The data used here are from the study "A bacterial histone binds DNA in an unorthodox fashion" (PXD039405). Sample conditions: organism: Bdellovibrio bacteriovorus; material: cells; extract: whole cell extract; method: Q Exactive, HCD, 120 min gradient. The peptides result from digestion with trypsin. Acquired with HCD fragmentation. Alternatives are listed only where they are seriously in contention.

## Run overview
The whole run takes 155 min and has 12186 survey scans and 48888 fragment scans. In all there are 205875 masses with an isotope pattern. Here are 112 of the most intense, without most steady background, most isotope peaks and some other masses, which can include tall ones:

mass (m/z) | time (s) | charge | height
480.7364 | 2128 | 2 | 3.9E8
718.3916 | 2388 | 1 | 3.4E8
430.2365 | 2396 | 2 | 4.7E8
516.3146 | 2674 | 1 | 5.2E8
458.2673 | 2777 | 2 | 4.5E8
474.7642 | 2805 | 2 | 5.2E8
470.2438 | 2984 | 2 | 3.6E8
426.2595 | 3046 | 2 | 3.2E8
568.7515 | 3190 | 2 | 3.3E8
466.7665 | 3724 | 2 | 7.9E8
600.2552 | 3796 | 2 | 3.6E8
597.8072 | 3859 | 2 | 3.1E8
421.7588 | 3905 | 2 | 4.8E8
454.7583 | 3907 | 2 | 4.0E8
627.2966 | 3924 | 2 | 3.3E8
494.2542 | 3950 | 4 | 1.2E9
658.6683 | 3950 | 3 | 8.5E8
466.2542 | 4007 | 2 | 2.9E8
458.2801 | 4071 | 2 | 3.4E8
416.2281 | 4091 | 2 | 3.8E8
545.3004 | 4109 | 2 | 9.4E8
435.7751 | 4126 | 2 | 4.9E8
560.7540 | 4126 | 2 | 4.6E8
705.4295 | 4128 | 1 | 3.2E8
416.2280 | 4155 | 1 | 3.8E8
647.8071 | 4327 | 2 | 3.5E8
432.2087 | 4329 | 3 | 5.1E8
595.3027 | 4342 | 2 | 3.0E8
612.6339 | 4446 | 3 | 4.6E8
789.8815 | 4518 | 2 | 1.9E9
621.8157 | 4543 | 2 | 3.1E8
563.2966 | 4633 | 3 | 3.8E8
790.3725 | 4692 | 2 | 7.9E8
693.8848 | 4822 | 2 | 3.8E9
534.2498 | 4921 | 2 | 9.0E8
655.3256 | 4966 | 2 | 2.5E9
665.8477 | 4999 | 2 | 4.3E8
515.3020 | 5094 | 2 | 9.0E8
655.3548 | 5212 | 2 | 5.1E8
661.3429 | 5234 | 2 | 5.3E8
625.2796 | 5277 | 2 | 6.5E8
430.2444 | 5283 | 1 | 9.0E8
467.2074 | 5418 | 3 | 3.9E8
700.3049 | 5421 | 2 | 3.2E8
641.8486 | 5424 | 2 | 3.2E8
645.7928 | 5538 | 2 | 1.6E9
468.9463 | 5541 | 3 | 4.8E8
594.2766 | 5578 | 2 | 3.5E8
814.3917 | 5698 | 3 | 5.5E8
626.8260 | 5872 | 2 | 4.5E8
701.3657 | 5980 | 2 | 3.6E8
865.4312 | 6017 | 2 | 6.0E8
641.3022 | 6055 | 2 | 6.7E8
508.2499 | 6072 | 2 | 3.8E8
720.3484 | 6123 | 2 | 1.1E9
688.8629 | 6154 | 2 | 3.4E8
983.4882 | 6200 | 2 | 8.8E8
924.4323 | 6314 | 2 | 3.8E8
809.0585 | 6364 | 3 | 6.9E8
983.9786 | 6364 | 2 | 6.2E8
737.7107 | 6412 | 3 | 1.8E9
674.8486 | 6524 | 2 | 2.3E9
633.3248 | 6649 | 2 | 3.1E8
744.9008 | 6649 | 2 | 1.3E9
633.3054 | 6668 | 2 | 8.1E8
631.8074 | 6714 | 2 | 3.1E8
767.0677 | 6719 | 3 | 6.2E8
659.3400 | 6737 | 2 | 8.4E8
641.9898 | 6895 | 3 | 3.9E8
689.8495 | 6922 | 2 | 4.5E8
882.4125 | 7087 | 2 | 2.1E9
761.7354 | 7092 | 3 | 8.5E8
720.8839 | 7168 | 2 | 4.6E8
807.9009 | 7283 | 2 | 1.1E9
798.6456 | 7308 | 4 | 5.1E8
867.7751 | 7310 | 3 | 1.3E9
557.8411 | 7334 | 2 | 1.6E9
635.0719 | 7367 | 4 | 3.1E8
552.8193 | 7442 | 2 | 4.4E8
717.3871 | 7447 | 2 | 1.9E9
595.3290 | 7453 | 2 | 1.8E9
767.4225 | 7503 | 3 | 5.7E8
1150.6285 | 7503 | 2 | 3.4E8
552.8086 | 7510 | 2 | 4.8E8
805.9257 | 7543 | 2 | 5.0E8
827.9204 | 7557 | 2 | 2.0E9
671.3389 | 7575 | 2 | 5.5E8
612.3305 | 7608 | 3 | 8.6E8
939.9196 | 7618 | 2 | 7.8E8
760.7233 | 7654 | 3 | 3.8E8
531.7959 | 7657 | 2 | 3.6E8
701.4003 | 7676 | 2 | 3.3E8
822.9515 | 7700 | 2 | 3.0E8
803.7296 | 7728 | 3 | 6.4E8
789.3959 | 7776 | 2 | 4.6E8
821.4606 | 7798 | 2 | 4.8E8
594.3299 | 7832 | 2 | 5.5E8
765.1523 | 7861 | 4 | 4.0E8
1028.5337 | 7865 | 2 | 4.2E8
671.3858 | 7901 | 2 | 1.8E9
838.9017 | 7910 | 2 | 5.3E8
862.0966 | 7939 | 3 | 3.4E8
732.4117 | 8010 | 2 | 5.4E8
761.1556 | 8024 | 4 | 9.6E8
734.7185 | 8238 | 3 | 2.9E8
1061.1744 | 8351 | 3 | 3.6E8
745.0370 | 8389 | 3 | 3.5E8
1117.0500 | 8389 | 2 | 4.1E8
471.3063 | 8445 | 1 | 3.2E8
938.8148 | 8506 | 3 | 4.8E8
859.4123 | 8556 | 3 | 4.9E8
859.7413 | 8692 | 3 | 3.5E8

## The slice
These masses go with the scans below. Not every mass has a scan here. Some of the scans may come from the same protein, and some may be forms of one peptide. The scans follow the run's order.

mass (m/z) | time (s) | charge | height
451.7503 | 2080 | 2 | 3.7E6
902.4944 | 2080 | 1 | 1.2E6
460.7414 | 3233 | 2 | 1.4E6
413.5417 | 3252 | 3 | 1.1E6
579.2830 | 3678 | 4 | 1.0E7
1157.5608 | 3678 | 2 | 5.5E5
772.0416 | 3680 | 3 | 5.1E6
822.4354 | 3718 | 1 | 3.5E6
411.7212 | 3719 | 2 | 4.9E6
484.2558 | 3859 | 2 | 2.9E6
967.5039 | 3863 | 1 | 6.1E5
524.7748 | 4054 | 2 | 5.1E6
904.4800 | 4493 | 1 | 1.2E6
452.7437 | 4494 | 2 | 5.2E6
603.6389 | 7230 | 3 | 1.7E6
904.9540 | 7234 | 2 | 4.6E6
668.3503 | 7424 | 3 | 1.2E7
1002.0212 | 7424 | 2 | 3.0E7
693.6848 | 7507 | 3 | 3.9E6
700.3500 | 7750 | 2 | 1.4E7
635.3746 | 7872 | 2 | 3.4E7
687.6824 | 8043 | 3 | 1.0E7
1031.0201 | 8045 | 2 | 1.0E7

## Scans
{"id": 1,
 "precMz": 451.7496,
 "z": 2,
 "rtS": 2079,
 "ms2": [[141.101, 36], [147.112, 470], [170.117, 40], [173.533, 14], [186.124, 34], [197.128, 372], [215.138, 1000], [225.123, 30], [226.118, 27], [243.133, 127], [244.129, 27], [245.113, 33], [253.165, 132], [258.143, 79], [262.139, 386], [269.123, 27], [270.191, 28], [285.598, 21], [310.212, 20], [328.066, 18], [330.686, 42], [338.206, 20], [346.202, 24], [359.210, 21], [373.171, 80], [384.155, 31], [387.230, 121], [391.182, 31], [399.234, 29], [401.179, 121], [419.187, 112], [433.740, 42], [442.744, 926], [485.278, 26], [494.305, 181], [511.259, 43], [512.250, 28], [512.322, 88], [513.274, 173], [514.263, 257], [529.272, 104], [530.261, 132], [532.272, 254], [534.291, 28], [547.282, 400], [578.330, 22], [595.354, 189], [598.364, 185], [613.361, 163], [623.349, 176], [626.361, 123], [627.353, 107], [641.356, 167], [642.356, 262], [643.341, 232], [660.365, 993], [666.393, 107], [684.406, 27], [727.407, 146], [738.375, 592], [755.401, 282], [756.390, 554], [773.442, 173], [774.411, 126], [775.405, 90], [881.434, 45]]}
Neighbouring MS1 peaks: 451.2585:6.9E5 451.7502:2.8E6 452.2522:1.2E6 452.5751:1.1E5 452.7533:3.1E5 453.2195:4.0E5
Peak identities:
147.112: y1
215.138: a2
225.123: b2-H2O
243.133: b2
244.129: y2-H2O
245.113: y2-NH3
262.139: y2
270.191: internal IR
330.686: y5²⁺
338.206: b3-H2O
373.171: y3-H2O
387.230: y6²⁺
391.182: y3
399.234: internal IRE
401.179: internal RED
442.744: prec-H2O²⁺
494.305: b4-H2O
512.322: b4
514.263: internal IRED
529.272: y4-H2O
530.261: y4-NH3
547.282: y4
613.361: a5
623.349: b5-H2O
641.356: b5
642.356: y5-H2O
643.341: y5-NH3
660.365: y5
738.375: b6-H2O
756.390: b6
773.442: y6
Assignment: EIIREDK (confidence 99%)

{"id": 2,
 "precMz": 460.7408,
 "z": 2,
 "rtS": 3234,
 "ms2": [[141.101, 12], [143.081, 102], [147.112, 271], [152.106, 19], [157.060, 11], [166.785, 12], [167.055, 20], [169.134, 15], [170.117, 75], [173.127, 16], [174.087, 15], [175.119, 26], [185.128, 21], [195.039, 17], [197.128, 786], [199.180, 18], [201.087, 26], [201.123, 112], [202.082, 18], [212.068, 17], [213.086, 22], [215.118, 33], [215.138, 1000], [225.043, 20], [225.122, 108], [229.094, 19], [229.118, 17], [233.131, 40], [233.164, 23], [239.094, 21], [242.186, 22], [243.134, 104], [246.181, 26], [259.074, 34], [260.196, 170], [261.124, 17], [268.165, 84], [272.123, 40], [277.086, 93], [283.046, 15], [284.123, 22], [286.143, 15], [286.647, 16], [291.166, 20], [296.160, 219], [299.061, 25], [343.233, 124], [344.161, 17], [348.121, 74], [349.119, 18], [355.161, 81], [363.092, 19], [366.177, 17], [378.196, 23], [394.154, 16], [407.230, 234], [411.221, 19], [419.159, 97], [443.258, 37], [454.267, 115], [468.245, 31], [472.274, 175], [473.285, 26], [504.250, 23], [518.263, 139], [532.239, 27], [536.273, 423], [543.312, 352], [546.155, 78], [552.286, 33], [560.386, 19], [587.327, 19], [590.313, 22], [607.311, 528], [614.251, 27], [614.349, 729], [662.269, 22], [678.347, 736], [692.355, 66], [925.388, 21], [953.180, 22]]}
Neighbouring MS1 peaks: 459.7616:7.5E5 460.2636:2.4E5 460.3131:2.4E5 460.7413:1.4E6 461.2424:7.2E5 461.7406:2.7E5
Peak identities:
143.081: internal AA
147.112: y1
185.128: internal IA
201.087: internal AE
215.138: a2
225.122: b2-H2O
233.131: internal M[Oxidation]L-CO
242.186: y2-H2O
243.134: b2
259.074: internal EM[Oxidation]-H2O
260.196: y2
261.124: internal M[Oxidation]L
272.123: internal AAE
277.086: internal EM[Oxidation]
296.160: b3-H2O
343.233: y3-CH4SO
348.121: internal AEM[Oxidation]
407.230: y3
419.159: internal AAEM[Oxidation]
472.274: y4-CH4SO
518.263: y4-H2O
536.273: y4
543.312: y5-CH4SO
607.311: y5
614.349: y6-CH4SO
678.347: y6
Assignment: EIAAEM[Oxidation]LK (confidence 99%)

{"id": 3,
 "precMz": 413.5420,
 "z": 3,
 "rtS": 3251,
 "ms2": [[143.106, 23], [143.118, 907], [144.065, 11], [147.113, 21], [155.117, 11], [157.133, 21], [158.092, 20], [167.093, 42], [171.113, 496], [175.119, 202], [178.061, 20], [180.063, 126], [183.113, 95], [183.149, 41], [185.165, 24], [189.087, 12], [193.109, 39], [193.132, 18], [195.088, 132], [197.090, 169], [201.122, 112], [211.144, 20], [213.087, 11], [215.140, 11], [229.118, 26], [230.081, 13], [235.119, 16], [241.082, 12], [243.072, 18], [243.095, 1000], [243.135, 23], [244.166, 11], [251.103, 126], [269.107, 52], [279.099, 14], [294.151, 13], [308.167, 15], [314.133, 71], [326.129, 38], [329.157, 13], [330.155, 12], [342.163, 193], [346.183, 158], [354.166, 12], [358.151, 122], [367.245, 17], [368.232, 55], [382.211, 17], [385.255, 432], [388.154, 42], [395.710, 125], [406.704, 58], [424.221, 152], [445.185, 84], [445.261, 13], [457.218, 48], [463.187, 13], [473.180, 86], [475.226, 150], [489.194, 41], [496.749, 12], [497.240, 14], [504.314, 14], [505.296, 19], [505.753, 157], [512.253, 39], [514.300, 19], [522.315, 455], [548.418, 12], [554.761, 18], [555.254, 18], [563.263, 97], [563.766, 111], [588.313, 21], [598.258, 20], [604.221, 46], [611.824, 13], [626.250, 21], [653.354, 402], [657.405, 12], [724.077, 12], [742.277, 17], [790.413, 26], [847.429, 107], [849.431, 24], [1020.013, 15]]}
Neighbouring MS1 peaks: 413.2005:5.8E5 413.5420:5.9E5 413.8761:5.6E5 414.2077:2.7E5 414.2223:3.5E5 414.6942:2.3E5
Peak identities:
158.092: y1-NH3
175.119: y1
193.132: y3²⁺
201.122: a2
229.118: b2
326.129: internal GHM
358.151: internal YGH
367.245: y3-H2O
368.232: y3-NH3
385.255: y3
395.710: y6²⁺
424.221: y7²⁺
463.187: internal GHMH
473.180: internal DYGH
489.194: internal YGHM
497.240: y8-NH3²⁺
505.753: y8²⁺
522.315: y4
563.263: y9²⁺
563.766: y9²⁺+i
653.354: y5
790.413: y6
847.429: y7
Assignment: LDYGHMHPIR (confidence 99%)

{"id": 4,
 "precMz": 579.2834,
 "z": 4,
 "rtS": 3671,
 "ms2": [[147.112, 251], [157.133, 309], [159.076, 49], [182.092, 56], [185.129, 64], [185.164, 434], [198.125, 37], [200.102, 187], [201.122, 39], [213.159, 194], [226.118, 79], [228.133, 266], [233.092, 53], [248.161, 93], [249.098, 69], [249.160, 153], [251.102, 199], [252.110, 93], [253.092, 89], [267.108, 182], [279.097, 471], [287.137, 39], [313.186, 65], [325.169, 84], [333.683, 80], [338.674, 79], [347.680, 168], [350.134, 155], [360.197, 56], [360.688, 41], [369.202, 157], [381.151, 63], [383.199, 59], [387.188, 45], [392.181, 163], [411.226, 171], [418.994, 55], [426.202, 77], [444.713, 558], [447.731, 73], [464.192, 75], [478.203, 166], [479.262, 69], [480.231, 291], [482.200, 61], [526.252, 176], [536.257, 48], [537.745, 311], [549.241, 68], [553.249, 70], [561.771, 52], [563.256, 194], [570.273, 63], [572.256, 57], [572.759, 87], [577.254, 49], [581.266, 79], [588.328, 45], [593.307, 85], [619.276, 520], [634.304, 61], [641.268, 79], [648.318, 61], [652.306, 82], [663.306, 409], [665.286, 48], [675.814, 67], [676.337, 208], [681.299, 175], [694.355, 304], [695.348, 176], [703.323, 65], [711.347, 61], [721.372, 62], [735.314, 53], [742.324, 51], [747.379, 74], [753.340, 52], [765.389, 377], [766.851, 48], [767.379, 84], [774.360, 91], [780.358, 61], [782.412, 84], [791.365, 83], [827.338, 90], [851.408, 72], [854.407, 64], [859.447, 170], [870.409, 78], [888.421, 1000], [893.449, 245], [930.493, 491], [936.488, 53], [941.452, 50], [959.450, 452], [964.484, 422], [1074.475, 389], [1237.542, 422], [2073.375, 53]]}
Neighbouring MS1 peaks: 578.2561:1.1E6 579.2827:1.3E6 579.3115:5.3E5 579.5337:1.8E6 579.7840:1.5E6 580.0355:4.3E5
Peak identities:
147.112: y1
157.133: internal AI-CO
185.129: internal AI
185.164: a2
198.125: internal PQ-CO
200.102: internal AQ
213.159: b2
226.118: internal PQ
248.161: y2
249.098: internal EH-H2O
251.102: internal YD-CO
252.110: internal HN
253.092: internal HD
267.108: internal EH
279.097: internal YD
287.137: internal NTA
313.186: internal QAI
338.674: b6-H2O²⁺
347.680: b6²⁺
350.134: internal YDA
381.151: internal EHN
383.199: b7²⁺
387.188: y6-H2O²⁺
392.181: internal IYD
411.226: y3
444.713: y7²⁺
478.203: internal PQHD
479.262: b4
480.231: y8²⁺
482.200: internal EHNT
526.252: y4
537.745: y9²⁺
593.307: b5
619.276: y10²⁺
641.268: internal PQHDY
663.306: y5
675.814: y11²⁺
676.337: b6-H2O
694.355: b6
711.347: y12²⁺
747.379: b7-H2O
765.389: b7
766.851: y13-NH3²⁺
791.365: y6
870.409: y7-H2O
888.421: y7
893.449: b8
936.488: a9
941.452: y8-H2O
959.450: y8
964.484: b9
1074.475: y9
1237.542: y10
Assignment: IVEHNTAQAIYDAPQHDYTK (confidence 99%)

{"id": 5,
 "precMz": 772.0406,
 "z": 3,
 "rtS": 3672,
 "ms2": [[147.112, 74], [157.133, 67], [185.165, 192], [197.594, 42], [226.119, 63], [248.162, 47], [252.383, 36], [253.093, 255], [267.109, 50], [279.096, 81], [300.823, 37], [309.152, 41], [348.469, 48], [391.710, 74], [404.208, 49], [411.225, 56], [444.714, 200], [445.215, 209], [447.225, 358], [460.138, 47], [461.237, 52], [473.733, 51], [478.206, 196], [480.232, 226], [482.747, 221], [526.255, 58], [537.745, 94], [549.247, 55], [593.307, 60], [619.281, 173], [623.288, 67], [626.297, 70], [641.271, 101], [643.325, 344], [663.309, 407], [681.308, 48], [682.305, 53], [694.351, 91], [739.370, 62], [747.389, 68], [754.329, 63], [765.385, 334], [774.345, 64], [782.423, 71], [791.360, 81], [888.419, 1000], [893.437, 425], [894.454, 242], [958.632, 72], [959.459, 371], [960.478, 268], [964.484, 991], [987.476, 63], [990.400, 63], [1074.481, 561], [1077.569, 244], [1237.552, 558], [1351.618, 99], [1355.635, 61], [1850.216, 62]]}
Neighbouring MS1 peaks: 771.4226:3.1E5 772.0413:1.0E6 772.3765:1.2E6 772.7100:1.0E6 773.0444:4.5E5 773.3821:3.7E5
The same neutral mass as scan 4, at another charge and at about the same time. Recurring here: that scan's y7, y7²⁺, y8, y8²⁺, y9, y9²⁺, y10 and y10²⁺.
Peak identities:
147.112: y1
185.165: a2
226.119: internal PQ
248.162: y2
253.093: internal HD
267.109: internal EH
279.096: internal YD
411.225: y3
444.714: y7²⁺
445.215: y7²⁺+i
447.225: b8²⁺
473.733: b9-H2O²⁺
478.206: internal PQHD
480.232: y8²⁺
482.747: b9²⁺
526.255: y4
537.745: y9²⁺
593.307: b5
619.281: y10²⁺
641.271: internal PQHDY
663.309: y5
694.351: b6
747.389: b7-H2O
765.385: b7
774.345: y6-NH3
791.360: y6
888.419: y7
893.437: b8
959.459: y8
964.484: b9
1074.481: y9
1077.569: b10
1237.552: y10
1355.635: b12
Assignment: IVEHNTAQAIYDAPQHDYTK (confidence 99%)

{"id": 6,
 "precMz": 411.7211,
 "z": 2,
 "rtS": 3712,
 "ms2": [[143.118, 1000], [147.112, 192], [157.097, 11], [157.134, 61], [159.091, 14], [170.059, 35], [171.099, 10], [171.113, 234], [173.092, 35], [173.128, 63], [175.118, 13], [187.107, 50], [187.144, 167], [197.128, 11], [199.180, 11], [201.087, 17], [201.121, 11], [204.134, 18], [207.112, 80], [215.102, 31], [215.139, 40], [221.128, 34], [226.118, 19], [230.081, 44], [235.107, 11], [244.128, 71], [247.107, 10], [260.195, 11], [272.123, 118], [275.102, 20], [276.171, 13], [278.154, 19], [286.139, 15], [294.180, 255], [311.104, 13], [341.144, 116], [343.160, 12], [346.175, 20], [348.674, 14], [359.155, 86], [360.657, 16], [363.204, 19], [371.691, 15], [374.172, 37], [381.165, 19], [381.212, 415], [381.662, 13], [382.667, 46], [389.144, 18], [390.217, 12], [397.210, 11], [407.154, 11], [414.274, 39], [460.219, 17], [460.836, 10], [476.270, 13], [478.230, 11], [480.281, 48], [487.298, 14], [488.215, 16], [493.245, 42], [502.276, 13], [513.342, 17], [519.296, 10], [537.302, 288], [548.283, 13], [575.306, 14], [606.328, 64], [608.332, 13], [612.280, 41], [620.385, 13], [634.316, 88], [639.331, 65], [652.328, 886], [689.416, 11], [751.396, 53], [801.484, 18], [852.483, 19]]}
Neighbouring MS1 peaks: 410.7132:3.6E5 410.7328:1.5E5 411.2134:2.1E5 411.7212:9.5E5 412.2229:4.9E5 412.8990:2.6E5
Peak identities:
143.118: a2
147.112: y1
157.097: internal GV
171.113: b2
187.107: internal VS
207.112: internal SF-CO
215.102: internal VD
226.118: internal GVS-H2O
235.107: internal SF
244.128: internal GVS
272.123: internal VDG
276.171: y2-H2O
286.139: b3
294.180: y2
343.160: b4
359.155: internal DGVS
363.204: y3-H2O
381.212: y3
480.281: y4
519.296: y5-H2O
537.302: y5
634.316: y6-H2O
652.328: y6
751.396: y7
Assignment: AVDGVSFK (confidence 99%)

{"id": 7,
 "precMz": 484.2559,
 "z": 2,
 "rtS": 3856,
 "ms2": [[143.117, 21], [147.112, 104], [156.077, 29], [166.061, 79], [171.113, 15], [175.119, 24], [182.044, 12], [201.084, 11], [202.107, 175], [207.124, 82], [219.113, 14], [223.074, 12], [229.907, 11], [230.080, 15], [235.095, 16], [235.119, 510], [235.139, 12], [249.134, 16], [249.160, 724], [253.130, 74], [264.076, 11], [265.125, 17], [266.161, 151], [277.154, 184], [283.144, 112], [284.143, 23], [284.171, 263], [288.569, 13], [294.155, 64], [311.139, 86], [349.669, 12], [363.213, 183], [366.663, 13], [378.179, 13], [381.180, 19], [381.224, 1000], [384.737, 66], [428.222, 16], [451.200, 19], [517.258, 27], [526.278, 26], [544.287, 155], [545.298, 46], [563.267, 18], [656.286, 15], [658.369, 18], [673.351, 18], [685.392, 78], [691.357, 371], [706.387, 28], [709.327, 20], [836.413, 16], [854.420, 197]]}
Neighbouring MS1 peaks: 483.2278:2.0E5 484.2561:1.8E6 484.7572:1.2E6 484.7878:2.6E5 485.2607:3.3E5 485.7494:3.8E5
Peak identities:
147.112: y1
207.124: internal PH-CO
235.119: internal PH
249.160: a2
266.161: y2-H2O
277.154: b2
283.144: internal YF-CO
284.171: y2
311.139: internal YF
363.213: y3-H2O
381.224: y3
526.278: y4-H2O
544.287: y4
691.357: y5
854.420: y6
Assignment: LYFYPHK (confidence 99%)

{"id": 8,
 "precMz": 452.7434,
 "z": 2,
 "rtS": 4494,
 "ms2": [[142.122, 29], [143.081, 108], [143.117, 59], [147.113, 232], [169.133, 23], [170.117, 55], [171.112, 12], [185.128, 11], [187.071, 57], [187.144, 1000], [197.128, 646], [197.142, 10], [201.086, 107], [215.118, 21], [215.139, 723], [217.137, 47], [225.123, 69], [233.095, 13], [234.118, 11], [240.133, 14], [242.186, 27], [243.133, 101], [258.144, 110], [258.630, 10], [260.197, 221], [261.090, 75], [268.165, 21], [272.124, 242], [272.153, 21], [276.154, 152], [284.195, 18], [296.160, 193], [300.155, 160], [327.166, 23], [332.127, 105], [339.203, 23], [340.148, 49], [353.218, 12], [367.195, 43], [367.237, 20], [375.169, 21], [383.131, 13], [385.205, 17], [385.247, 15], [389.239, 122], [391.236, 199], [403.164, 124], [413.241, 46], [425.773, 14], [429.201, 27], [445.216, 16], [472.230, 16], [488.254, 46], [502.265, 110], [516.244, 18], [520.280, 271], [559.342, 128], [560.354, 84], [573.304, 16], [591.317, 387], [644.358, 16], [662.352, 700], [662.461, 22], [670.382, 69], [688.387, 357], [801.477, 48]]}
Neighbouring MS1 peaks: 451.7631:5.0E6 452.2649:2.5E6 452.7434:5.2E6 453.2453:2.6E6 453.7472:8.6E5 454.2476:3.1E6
Relative to scan 2, this peptide measures about 15.99 Da lighter. Recurring here: scan 2's b2, y1 and y2. Shifted by that mass: scan 2's y3 to 391.236, y4 to 520.280, y5 to 591.317, y6 to 662.352.
Peak identities:
143.081: internal AA
147.113: y1
185.128: internal IA
201.086: internal AE
215.139: a2
225.123: b2-H2O
233.095: internal EM-CO
242.186: y2-H2O
243.133: b2
260.197: y2
261.090: internal EM
272.124: internal AAE
296.160: y5²⁺
332.127: internal AEM
367.195: b4-H2O
385.205: b4
391.236: y3
403.164: internal AAEM
502.265: y4-H2O
520.280: y4
573.304: y5-H2O
591.317: y5
662.352: y6
Assignment: EIAAEMLK (confidence 99%)

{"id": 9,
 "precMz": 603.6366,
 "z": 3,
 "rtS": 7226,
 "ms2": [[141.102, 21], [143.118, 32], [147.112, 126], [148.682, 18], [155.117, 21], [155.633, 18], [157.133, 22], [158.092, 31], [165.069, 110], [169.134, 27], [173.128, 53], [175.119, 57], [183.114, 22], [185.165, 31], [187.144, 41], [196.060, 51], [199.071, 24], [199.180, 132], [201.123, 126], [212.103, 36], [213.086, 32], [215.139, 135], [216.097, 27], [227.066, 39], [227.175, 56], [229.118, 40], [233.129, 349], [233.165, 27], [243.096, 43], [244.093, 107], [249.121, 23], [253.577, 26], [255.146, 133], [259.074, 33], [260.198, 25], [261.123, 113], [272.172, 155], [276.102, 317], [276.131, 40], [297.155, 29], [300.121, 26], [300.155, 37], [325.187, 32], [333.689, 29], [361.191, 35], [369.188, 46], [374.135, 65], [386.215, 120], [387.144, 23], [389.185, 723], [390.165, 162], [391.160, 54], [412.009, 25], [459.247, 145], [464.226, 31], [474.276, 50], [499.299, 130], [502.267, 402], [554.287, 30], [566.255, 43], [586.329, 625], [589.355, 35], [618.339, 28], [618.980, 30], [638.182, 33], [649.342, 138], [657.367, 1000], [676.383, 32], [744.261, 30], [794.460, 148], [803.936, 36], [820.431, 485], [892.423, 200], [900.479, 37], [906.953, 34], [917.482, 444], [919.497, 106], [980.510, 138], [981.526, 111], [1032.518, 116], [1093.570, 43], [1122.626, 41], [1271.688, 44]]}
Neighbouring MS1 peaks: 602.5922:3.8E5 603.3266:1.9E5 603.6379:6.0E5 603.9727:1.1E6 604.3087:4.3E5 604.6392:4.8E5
Peak identities:
158.092: y1-NH3
173.128: internal SL-CO
175.119: y1
183.114: internal SL-H2O
199.180: internal II-CO
201.123: internal SL
212.103: b2-CH4SO
213.086: internal DP
216.097: internal QD-CO
227.175: internal II
233.129: internal PY-CO
244.093: internal QD
255.146: y2-NH3
259.074: b2-NH3
261.123: internal PY
272.172: y2
276.102: b2
325.187: b3-CH4SO
361.191: a3
369.188: y3-NH3
386.215: y3
389.185: b3
391.160: internal FQD
459.247: y8²⁺
474.276: a4
499.299: y4
502.267: b4
586.329: y5
649.342: b5
657.367: y6
820.431: y7
892.423: b7
917.482: y8
1032.518: y9
Assignment: M[Oxidation]QIIFQDPYASLNPR (confidence 99%)

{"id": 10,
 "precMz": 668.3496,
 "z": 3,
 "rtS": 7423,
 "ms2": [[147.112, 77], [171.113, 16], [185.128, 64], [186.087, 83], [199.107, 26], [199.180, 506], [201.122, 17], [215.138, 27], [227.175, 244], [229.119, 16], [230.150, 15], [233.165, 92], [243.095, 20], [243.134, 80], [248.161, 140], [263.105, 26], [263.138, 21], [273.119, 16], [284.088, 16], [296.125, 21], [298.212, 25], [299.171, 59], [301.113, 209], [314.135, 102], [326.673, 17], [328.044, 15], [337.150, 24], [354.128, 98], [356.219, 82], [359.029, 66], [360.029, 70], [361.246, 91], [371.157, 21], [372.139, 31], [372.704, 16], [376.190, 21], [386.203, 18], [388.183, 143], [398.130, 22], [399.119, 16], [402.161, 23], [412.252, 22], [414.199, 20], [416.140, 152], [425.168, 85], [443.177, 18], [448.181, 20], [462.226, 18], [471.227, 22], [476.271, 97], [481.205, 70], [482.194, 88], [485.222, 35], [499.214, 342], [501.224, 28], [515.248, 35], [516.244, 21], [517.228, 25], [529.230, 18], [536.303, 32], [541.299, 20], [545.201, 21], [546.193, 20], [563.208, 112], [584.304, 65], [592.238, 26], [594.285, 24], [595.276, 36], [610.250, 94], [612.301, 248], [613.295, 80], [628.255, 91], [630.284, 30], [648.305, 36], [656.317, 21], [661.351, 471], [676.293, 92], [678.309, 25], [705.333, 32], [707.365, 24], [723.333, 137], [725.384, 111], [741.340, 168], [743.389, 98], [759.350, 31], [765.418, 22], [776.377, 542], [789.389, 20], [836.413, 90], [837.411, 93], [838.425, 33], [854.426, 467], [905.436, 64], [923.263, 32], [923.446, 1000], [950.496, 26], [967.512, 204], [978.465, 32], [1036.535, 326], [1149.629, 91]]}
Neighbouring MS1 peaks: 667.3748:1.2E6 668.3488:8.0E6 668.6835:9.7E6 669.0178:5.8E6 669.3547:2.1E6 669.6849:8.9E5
Peak identities:
147.112: y1
171.113: internal PT-CO
186.087: internal GQ
199.107: internal PT
199.180: a2
201.122: internal DI-CO
215.138: internal IT
227.175: b2
229.119: internal DI
230.150: y2-H2O
243.134: internal IE
248.161: y2
263.105: internal FD
296.125: internal PTD-H2O
299.171: internal GQI
301.113: internal DGQ
314.135: internal PTD
356.219: b3
361.246: y3
371.157: internal PTDG
376.190: internal IFD
402.161: internal TDGQ
412.252: internal GQII
414.199: internal DGQI
416.140: internal DGQD
443.177: internal EPTD
448.181: internal FDGQ
462.226: y8²⁺
476.271: y4
499.214: internal PTDGQ
536.303: b5-H2O
612.301: internal PTDGQI
661.351: y6
759.350: y7-NH3
776.377: y7
836.413: b8-H2O
837.411: b8-NH3
854.426: b8
905.436: y8-H2O
923.446: y8
950.496: b9-NH3
967.512: b9
1036.535: y9
1149.629: y10
Assignment: LIEPTDGQIIFDGQDITK (confidence 99%)

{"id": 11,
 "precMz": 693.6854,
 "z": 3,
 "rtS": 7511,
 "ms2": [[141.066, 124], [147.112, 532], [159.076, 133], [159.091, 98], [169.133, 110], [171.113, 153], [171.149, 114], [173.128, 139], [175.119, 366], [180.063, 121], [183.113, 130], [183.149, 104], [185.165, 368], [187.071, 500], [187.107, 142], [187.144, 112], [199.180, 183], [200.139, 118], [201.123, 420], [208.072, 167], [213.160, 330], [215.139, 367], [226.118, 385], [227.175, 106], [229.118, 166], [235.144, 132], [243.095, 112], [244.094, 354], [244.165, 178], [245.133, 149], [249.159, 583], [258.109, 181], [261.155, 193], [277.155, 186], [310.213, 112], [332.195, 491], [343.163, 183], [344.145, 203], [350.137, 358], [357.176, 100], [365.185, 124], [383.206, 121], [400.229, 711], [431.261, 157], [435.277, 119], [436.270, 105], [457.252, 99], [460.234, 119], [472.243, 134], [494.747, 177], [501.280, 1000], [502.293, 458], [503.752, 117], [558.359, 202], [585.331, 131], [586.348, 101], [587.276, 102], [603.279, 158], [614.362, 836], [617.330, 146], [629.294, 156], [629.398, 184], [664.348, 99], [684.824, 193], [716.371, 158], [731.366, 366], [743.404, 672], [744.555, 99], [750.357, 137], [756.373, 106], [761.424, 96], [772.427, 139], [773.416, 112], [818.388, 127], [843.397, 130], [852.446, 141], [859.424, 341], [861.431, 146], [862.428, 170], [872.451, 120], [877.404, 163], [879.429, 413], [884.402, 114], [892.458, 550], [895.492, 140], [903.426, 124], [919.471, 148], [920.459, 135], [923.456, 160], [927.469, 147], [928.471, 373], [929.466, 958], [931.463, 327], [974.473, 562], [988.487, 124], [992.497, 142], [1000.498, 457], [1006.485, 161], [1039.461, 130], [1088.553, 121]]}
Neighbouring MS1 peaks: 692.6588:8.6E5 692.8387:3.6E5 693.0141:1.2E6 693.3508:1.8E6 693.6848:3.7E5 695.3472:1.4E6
Peak identities:
175.119: y1
183.149: a2
226.118: internal PGA
258.109: internal AGE
310.213: b3
350.137: internal SDF
383.206: y4-NH3
400.229: y4
501.280: y5
614.362: y6
743.404: y7
772.427: b7
872.451: y8
884.402: y17²⁺
919.471: b8
929.466: y9
988.487: b9-H2O
1000.498: y10
1006.485: b9
Assignment: LPVLSDFM[Oxidation]SAAGEEITPGAR with an M+2 precursor (confidence 99%)

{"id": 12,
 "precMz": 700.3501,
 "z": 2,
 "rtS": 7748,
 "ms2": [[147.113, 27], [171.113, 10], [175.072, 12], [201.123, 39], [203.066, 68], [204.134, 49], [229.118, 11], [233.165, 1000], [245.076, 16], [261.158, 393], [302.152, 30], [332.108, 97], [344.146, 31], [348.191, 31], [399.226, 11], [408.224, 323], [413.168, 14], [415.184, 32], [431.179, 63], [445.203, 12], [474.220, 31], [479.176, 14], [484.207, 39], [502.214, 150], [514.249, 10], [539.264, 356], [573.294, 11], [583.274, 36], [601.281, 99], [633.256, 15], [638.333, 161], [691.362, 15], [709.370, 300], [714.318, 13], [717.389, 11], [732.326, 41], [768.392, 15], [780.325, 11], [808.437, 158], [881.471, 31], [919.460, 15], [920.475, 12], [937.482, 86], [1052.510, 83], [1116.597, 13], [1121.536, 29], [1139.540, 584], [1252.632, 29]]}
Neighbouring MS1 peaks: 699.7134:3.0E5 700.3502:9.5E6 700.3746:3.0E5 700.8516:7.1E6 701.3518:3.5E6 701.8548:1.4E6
Peak identities:
147.113: y1
171.113: internal VA
175.072: internal SD-CO
201.123: internal IS
203.066: internal SD
204.134: y2
229.118: internal EV
233.165: a2
245.076: internal DE
261.158: b2
302.152: internal AVM
332.108: internal SDE
344.146: internal DEV
348.191: b3
399.226: internal EVAV
408.224: y4
415.184: internal DEVA
431.179: internal SDEV
445.203: b4-H2O
539.264: y5
638.333: y6
709.370: y7
808.437: y8
937.482: y9
1052.510: y10
1121.536: b10-H2O
1139.540: b10
1252.632: y12
Assignment: FISDEVAVMFGGK (confidence 99%)

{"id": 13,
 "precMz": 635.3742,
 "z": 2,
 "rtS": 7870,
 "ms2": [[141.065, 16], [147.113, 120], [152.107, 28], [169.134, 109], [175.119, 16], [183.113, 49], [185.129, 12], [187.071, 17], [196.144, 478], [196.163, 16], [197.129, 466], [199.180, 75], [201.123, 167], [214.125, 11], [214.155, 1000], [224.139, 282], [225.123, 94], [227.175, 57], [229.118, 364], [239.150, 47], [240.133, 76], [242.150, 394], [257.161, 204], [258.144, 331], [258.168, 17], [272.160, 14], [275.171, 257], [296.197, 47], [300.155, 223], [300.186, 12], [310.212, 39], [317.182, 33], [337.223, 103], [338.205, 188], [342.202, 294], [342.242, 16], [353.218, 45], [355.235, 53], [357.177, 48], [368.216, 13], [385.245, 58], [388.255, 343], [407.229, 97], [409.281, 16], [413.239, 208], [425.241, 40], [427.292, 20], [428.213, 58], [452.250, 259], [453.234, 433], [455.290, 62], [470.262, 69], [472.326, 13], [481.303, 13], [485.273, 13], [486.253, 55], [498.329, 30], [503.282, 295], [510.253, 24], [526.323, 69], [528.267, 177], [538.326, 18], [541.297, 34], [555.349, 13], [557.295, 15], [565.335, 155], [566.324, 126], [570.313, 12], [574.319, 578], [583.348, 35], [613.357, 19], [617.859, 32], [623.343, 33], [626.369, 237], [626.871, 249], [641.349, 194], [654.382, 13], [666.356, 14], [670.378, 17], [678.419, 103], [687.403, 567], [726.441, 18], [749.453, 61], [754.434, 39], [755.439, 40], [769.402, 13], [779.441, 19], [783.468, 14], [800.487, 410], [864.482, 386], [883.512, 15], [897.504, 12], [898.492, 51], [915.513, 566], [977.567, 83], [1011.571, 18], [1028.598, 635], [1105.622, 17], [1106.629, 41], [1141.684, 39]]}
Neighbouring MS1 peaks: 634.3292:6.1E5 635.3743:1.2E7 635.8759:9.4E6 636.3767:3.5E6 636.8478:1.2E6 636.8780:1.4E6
Peak identities:
147.113: y1
185.129: internal LA
187.071: internal AD
199.180: internal IL-CO
201.123: internal LD-CO
214.155: a2
224.139: b2-H2O
225.123: b2-NH3
227.175: internal IL
229.118: internal LD
242.150: b2
257.161: y2-H2O
258.144: y2-NH3
275.171: y2
300.155: internal LAD
337.223: b3-H2O
338.205: b3-NH3
342.202: internal ILD
355.235: b3
357.177: internal DIQ
388.255: y3
413.239: internal DLLA
428.213: internal ADIQ
452.250: b4-H2O
453.234: b4-NH3
470.262: b4
485.273: y4-H2O
486.253: y4-NH3
503.282: y4
555.349: a5
557.295: y5-NH3
565.335: b5-H2O
566.324: b5-NH3
574.319: y5
583.348: b5
626.369: prec-H2O²⁺
626.871: prec-H2O²⁺+i
670.378: y6-NH3
678.419: b6-H2O
687.403: y6
749.453: b7-H2O
783.468: y7-NH3
800.487: y7
864.482: b8-H2O
897.504: y8-H2O
898.492: y8-NH3
915.513: y8
977.567: b9-H2O
1011.571: y9-NH3
1028.598: y9
1105.622: b10-H2O
1141.684: y10
Assignment: QILDLLADIQK (confidence 99%)

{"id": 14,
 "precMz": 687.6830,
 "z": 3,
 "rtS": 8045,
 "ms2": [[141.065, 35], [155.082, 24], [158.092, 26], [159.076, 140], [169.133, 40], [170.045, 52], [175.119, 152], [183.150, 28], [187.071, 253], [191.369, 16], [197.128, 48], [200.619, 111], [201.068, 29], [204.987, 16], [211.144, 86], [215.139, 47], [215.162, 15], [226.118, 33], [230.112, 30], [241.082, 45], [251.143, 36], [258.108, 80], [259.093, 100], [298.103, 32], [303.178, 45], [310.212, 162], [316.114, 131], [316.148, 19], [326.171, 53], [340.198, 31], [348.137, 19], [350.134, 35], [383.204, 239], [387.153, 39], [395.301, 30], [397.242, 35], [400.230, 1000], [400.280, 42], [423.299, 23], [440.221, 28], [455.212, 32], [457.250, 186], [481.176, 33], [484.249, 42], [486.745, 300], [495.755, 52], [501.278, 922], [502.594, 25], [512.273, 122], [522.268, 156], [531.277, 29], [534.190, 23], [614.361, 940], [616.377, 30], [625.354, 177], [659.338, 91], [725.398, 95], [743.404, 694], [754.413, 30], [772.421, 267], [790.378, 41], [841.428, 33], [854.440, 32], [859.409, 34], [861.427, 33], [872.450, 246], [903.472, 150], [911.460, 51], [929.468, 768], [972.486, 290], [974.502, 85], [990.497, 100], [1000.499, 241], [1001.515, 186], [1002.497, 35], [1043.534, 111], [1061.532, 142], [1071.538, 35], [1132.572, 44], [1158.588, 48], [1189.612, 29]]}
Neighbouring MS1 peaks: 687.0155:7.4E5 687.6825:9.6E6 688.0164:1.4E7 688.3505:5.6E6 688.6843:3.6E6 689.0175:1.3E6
Peak identities:
141.065: internal SA-H2O
155.082: internal PG
158.092: y1-NH3
159.076: internal SA
169.133: internal PV-CO
175.119: y1
183.150: a2
187.071: internal GE
197.128: internal PV
200.619: y4²⁺
211.144: b2
215.139: internal IT
226.118: internal PGA
230.112: internal SAA
241.082: internal EE-H2O
251.143: y5²⁺
258.108: internal AGE
259.093: internal EE
298.103: internal GEE-H2O
303.178: y3
310.212: b3
316.114: internal GEE
316.148: internal LSD
350.134: internal SDF
383.204: y4-NH3
387.153: internal AGEE
395.301: a4
397.242: internal PVLS
400.230: y4
423.299: b4
481.176: internal SDFM
484.249: y5-NH3
501.278: y5
512.273: internal PVLSD
614.361: y6
625.354: b6
659.338: internal PVLSDF
725.398: y7-H2O
743.404: y7
754.413: b7-H2O
772.421: b7
854.440: y8-H2O
872.450: y8
903.472: b8
911.460: y9-H2O
929.468: y9
972.486: b9-H2O
990.497: b9
1000.499: y10
1061.532: b10
1071.538: y11
1132.572: b11
Assignment: LPVLSDFMSAAGEEITPGAR (confidence 99%)

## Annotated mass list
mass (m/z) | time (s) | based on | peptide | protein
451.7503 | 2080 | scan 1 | EIIREDK | dppD
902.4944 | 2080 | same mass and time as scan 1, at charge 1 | EIIREDK | dppD
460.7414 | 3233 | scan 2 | EIAAEM[Oxidation]LK | dppD
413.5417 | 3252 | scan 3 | LDYGHMHPIR | dppD
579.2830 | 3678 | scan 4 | IVEHNTAQAIYDAPQHDYTK | dppD
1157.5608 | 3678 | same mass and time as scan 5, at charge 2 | IVEHNTAQAIYDAPQHDYTK | dppD
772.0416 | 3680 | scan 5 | IVEHNTAQAIYDAPQHDYTK | dppD
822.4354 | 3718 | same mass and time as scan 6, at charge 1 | AVDGVSFK | dppD
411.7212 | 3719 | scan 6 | AVDGVSFK | dppD
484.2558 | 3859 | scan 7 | LYFYPHK | dppD
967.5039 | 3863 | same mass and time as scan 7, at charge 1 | LYFYPHK | dppD
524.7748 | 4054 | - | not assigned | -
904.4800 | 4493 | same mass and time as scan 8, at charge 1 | EIAAEMLK | dppD
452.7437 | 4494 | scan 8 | EIAAEMLK | dppD
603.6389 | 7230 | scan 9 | M[Oxidation]QIIFQDPYASLNPR | dppD
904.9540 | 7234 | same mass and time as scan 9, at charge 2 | M[Oxidation]QIIFQDPYASLNPR | dppD
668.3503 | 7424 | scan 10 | LIEPTDGQIIFDGQDITK | dppD
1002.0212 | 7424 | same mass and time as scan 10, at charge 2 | LIEPTDGQIIFDGQDITK | dppD
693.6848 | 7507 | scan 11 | LPVLSDFM[Oxidation]SAAGEEITPGAR with an M+2 precursor | dppD
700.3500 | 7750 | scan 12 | FISDEVAVMFGGK | dppD
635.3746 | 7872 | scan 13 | QILDLLADIQK | dppD
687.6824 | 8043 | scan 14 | LPVLSDFMSAAGEEITPGAR | dppD
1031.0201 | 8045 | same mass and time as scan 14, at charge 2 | LPVLSDFMSAAGEEITPGAR | dppD

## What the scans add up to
- Scans 1, 2, 3, 4, 5, 6, 7, 8, 9, 10, 11, 12, 13 and 14: 11 peptides of ABC-type dipeptide transport system, ATPase component (dppD, Q6MNM5). These scans cover residues 150-156, 194-204, 270-289, 296-302, 330-337, 364-391, 394-408, 433-440 and 521-553 of its 569 residues.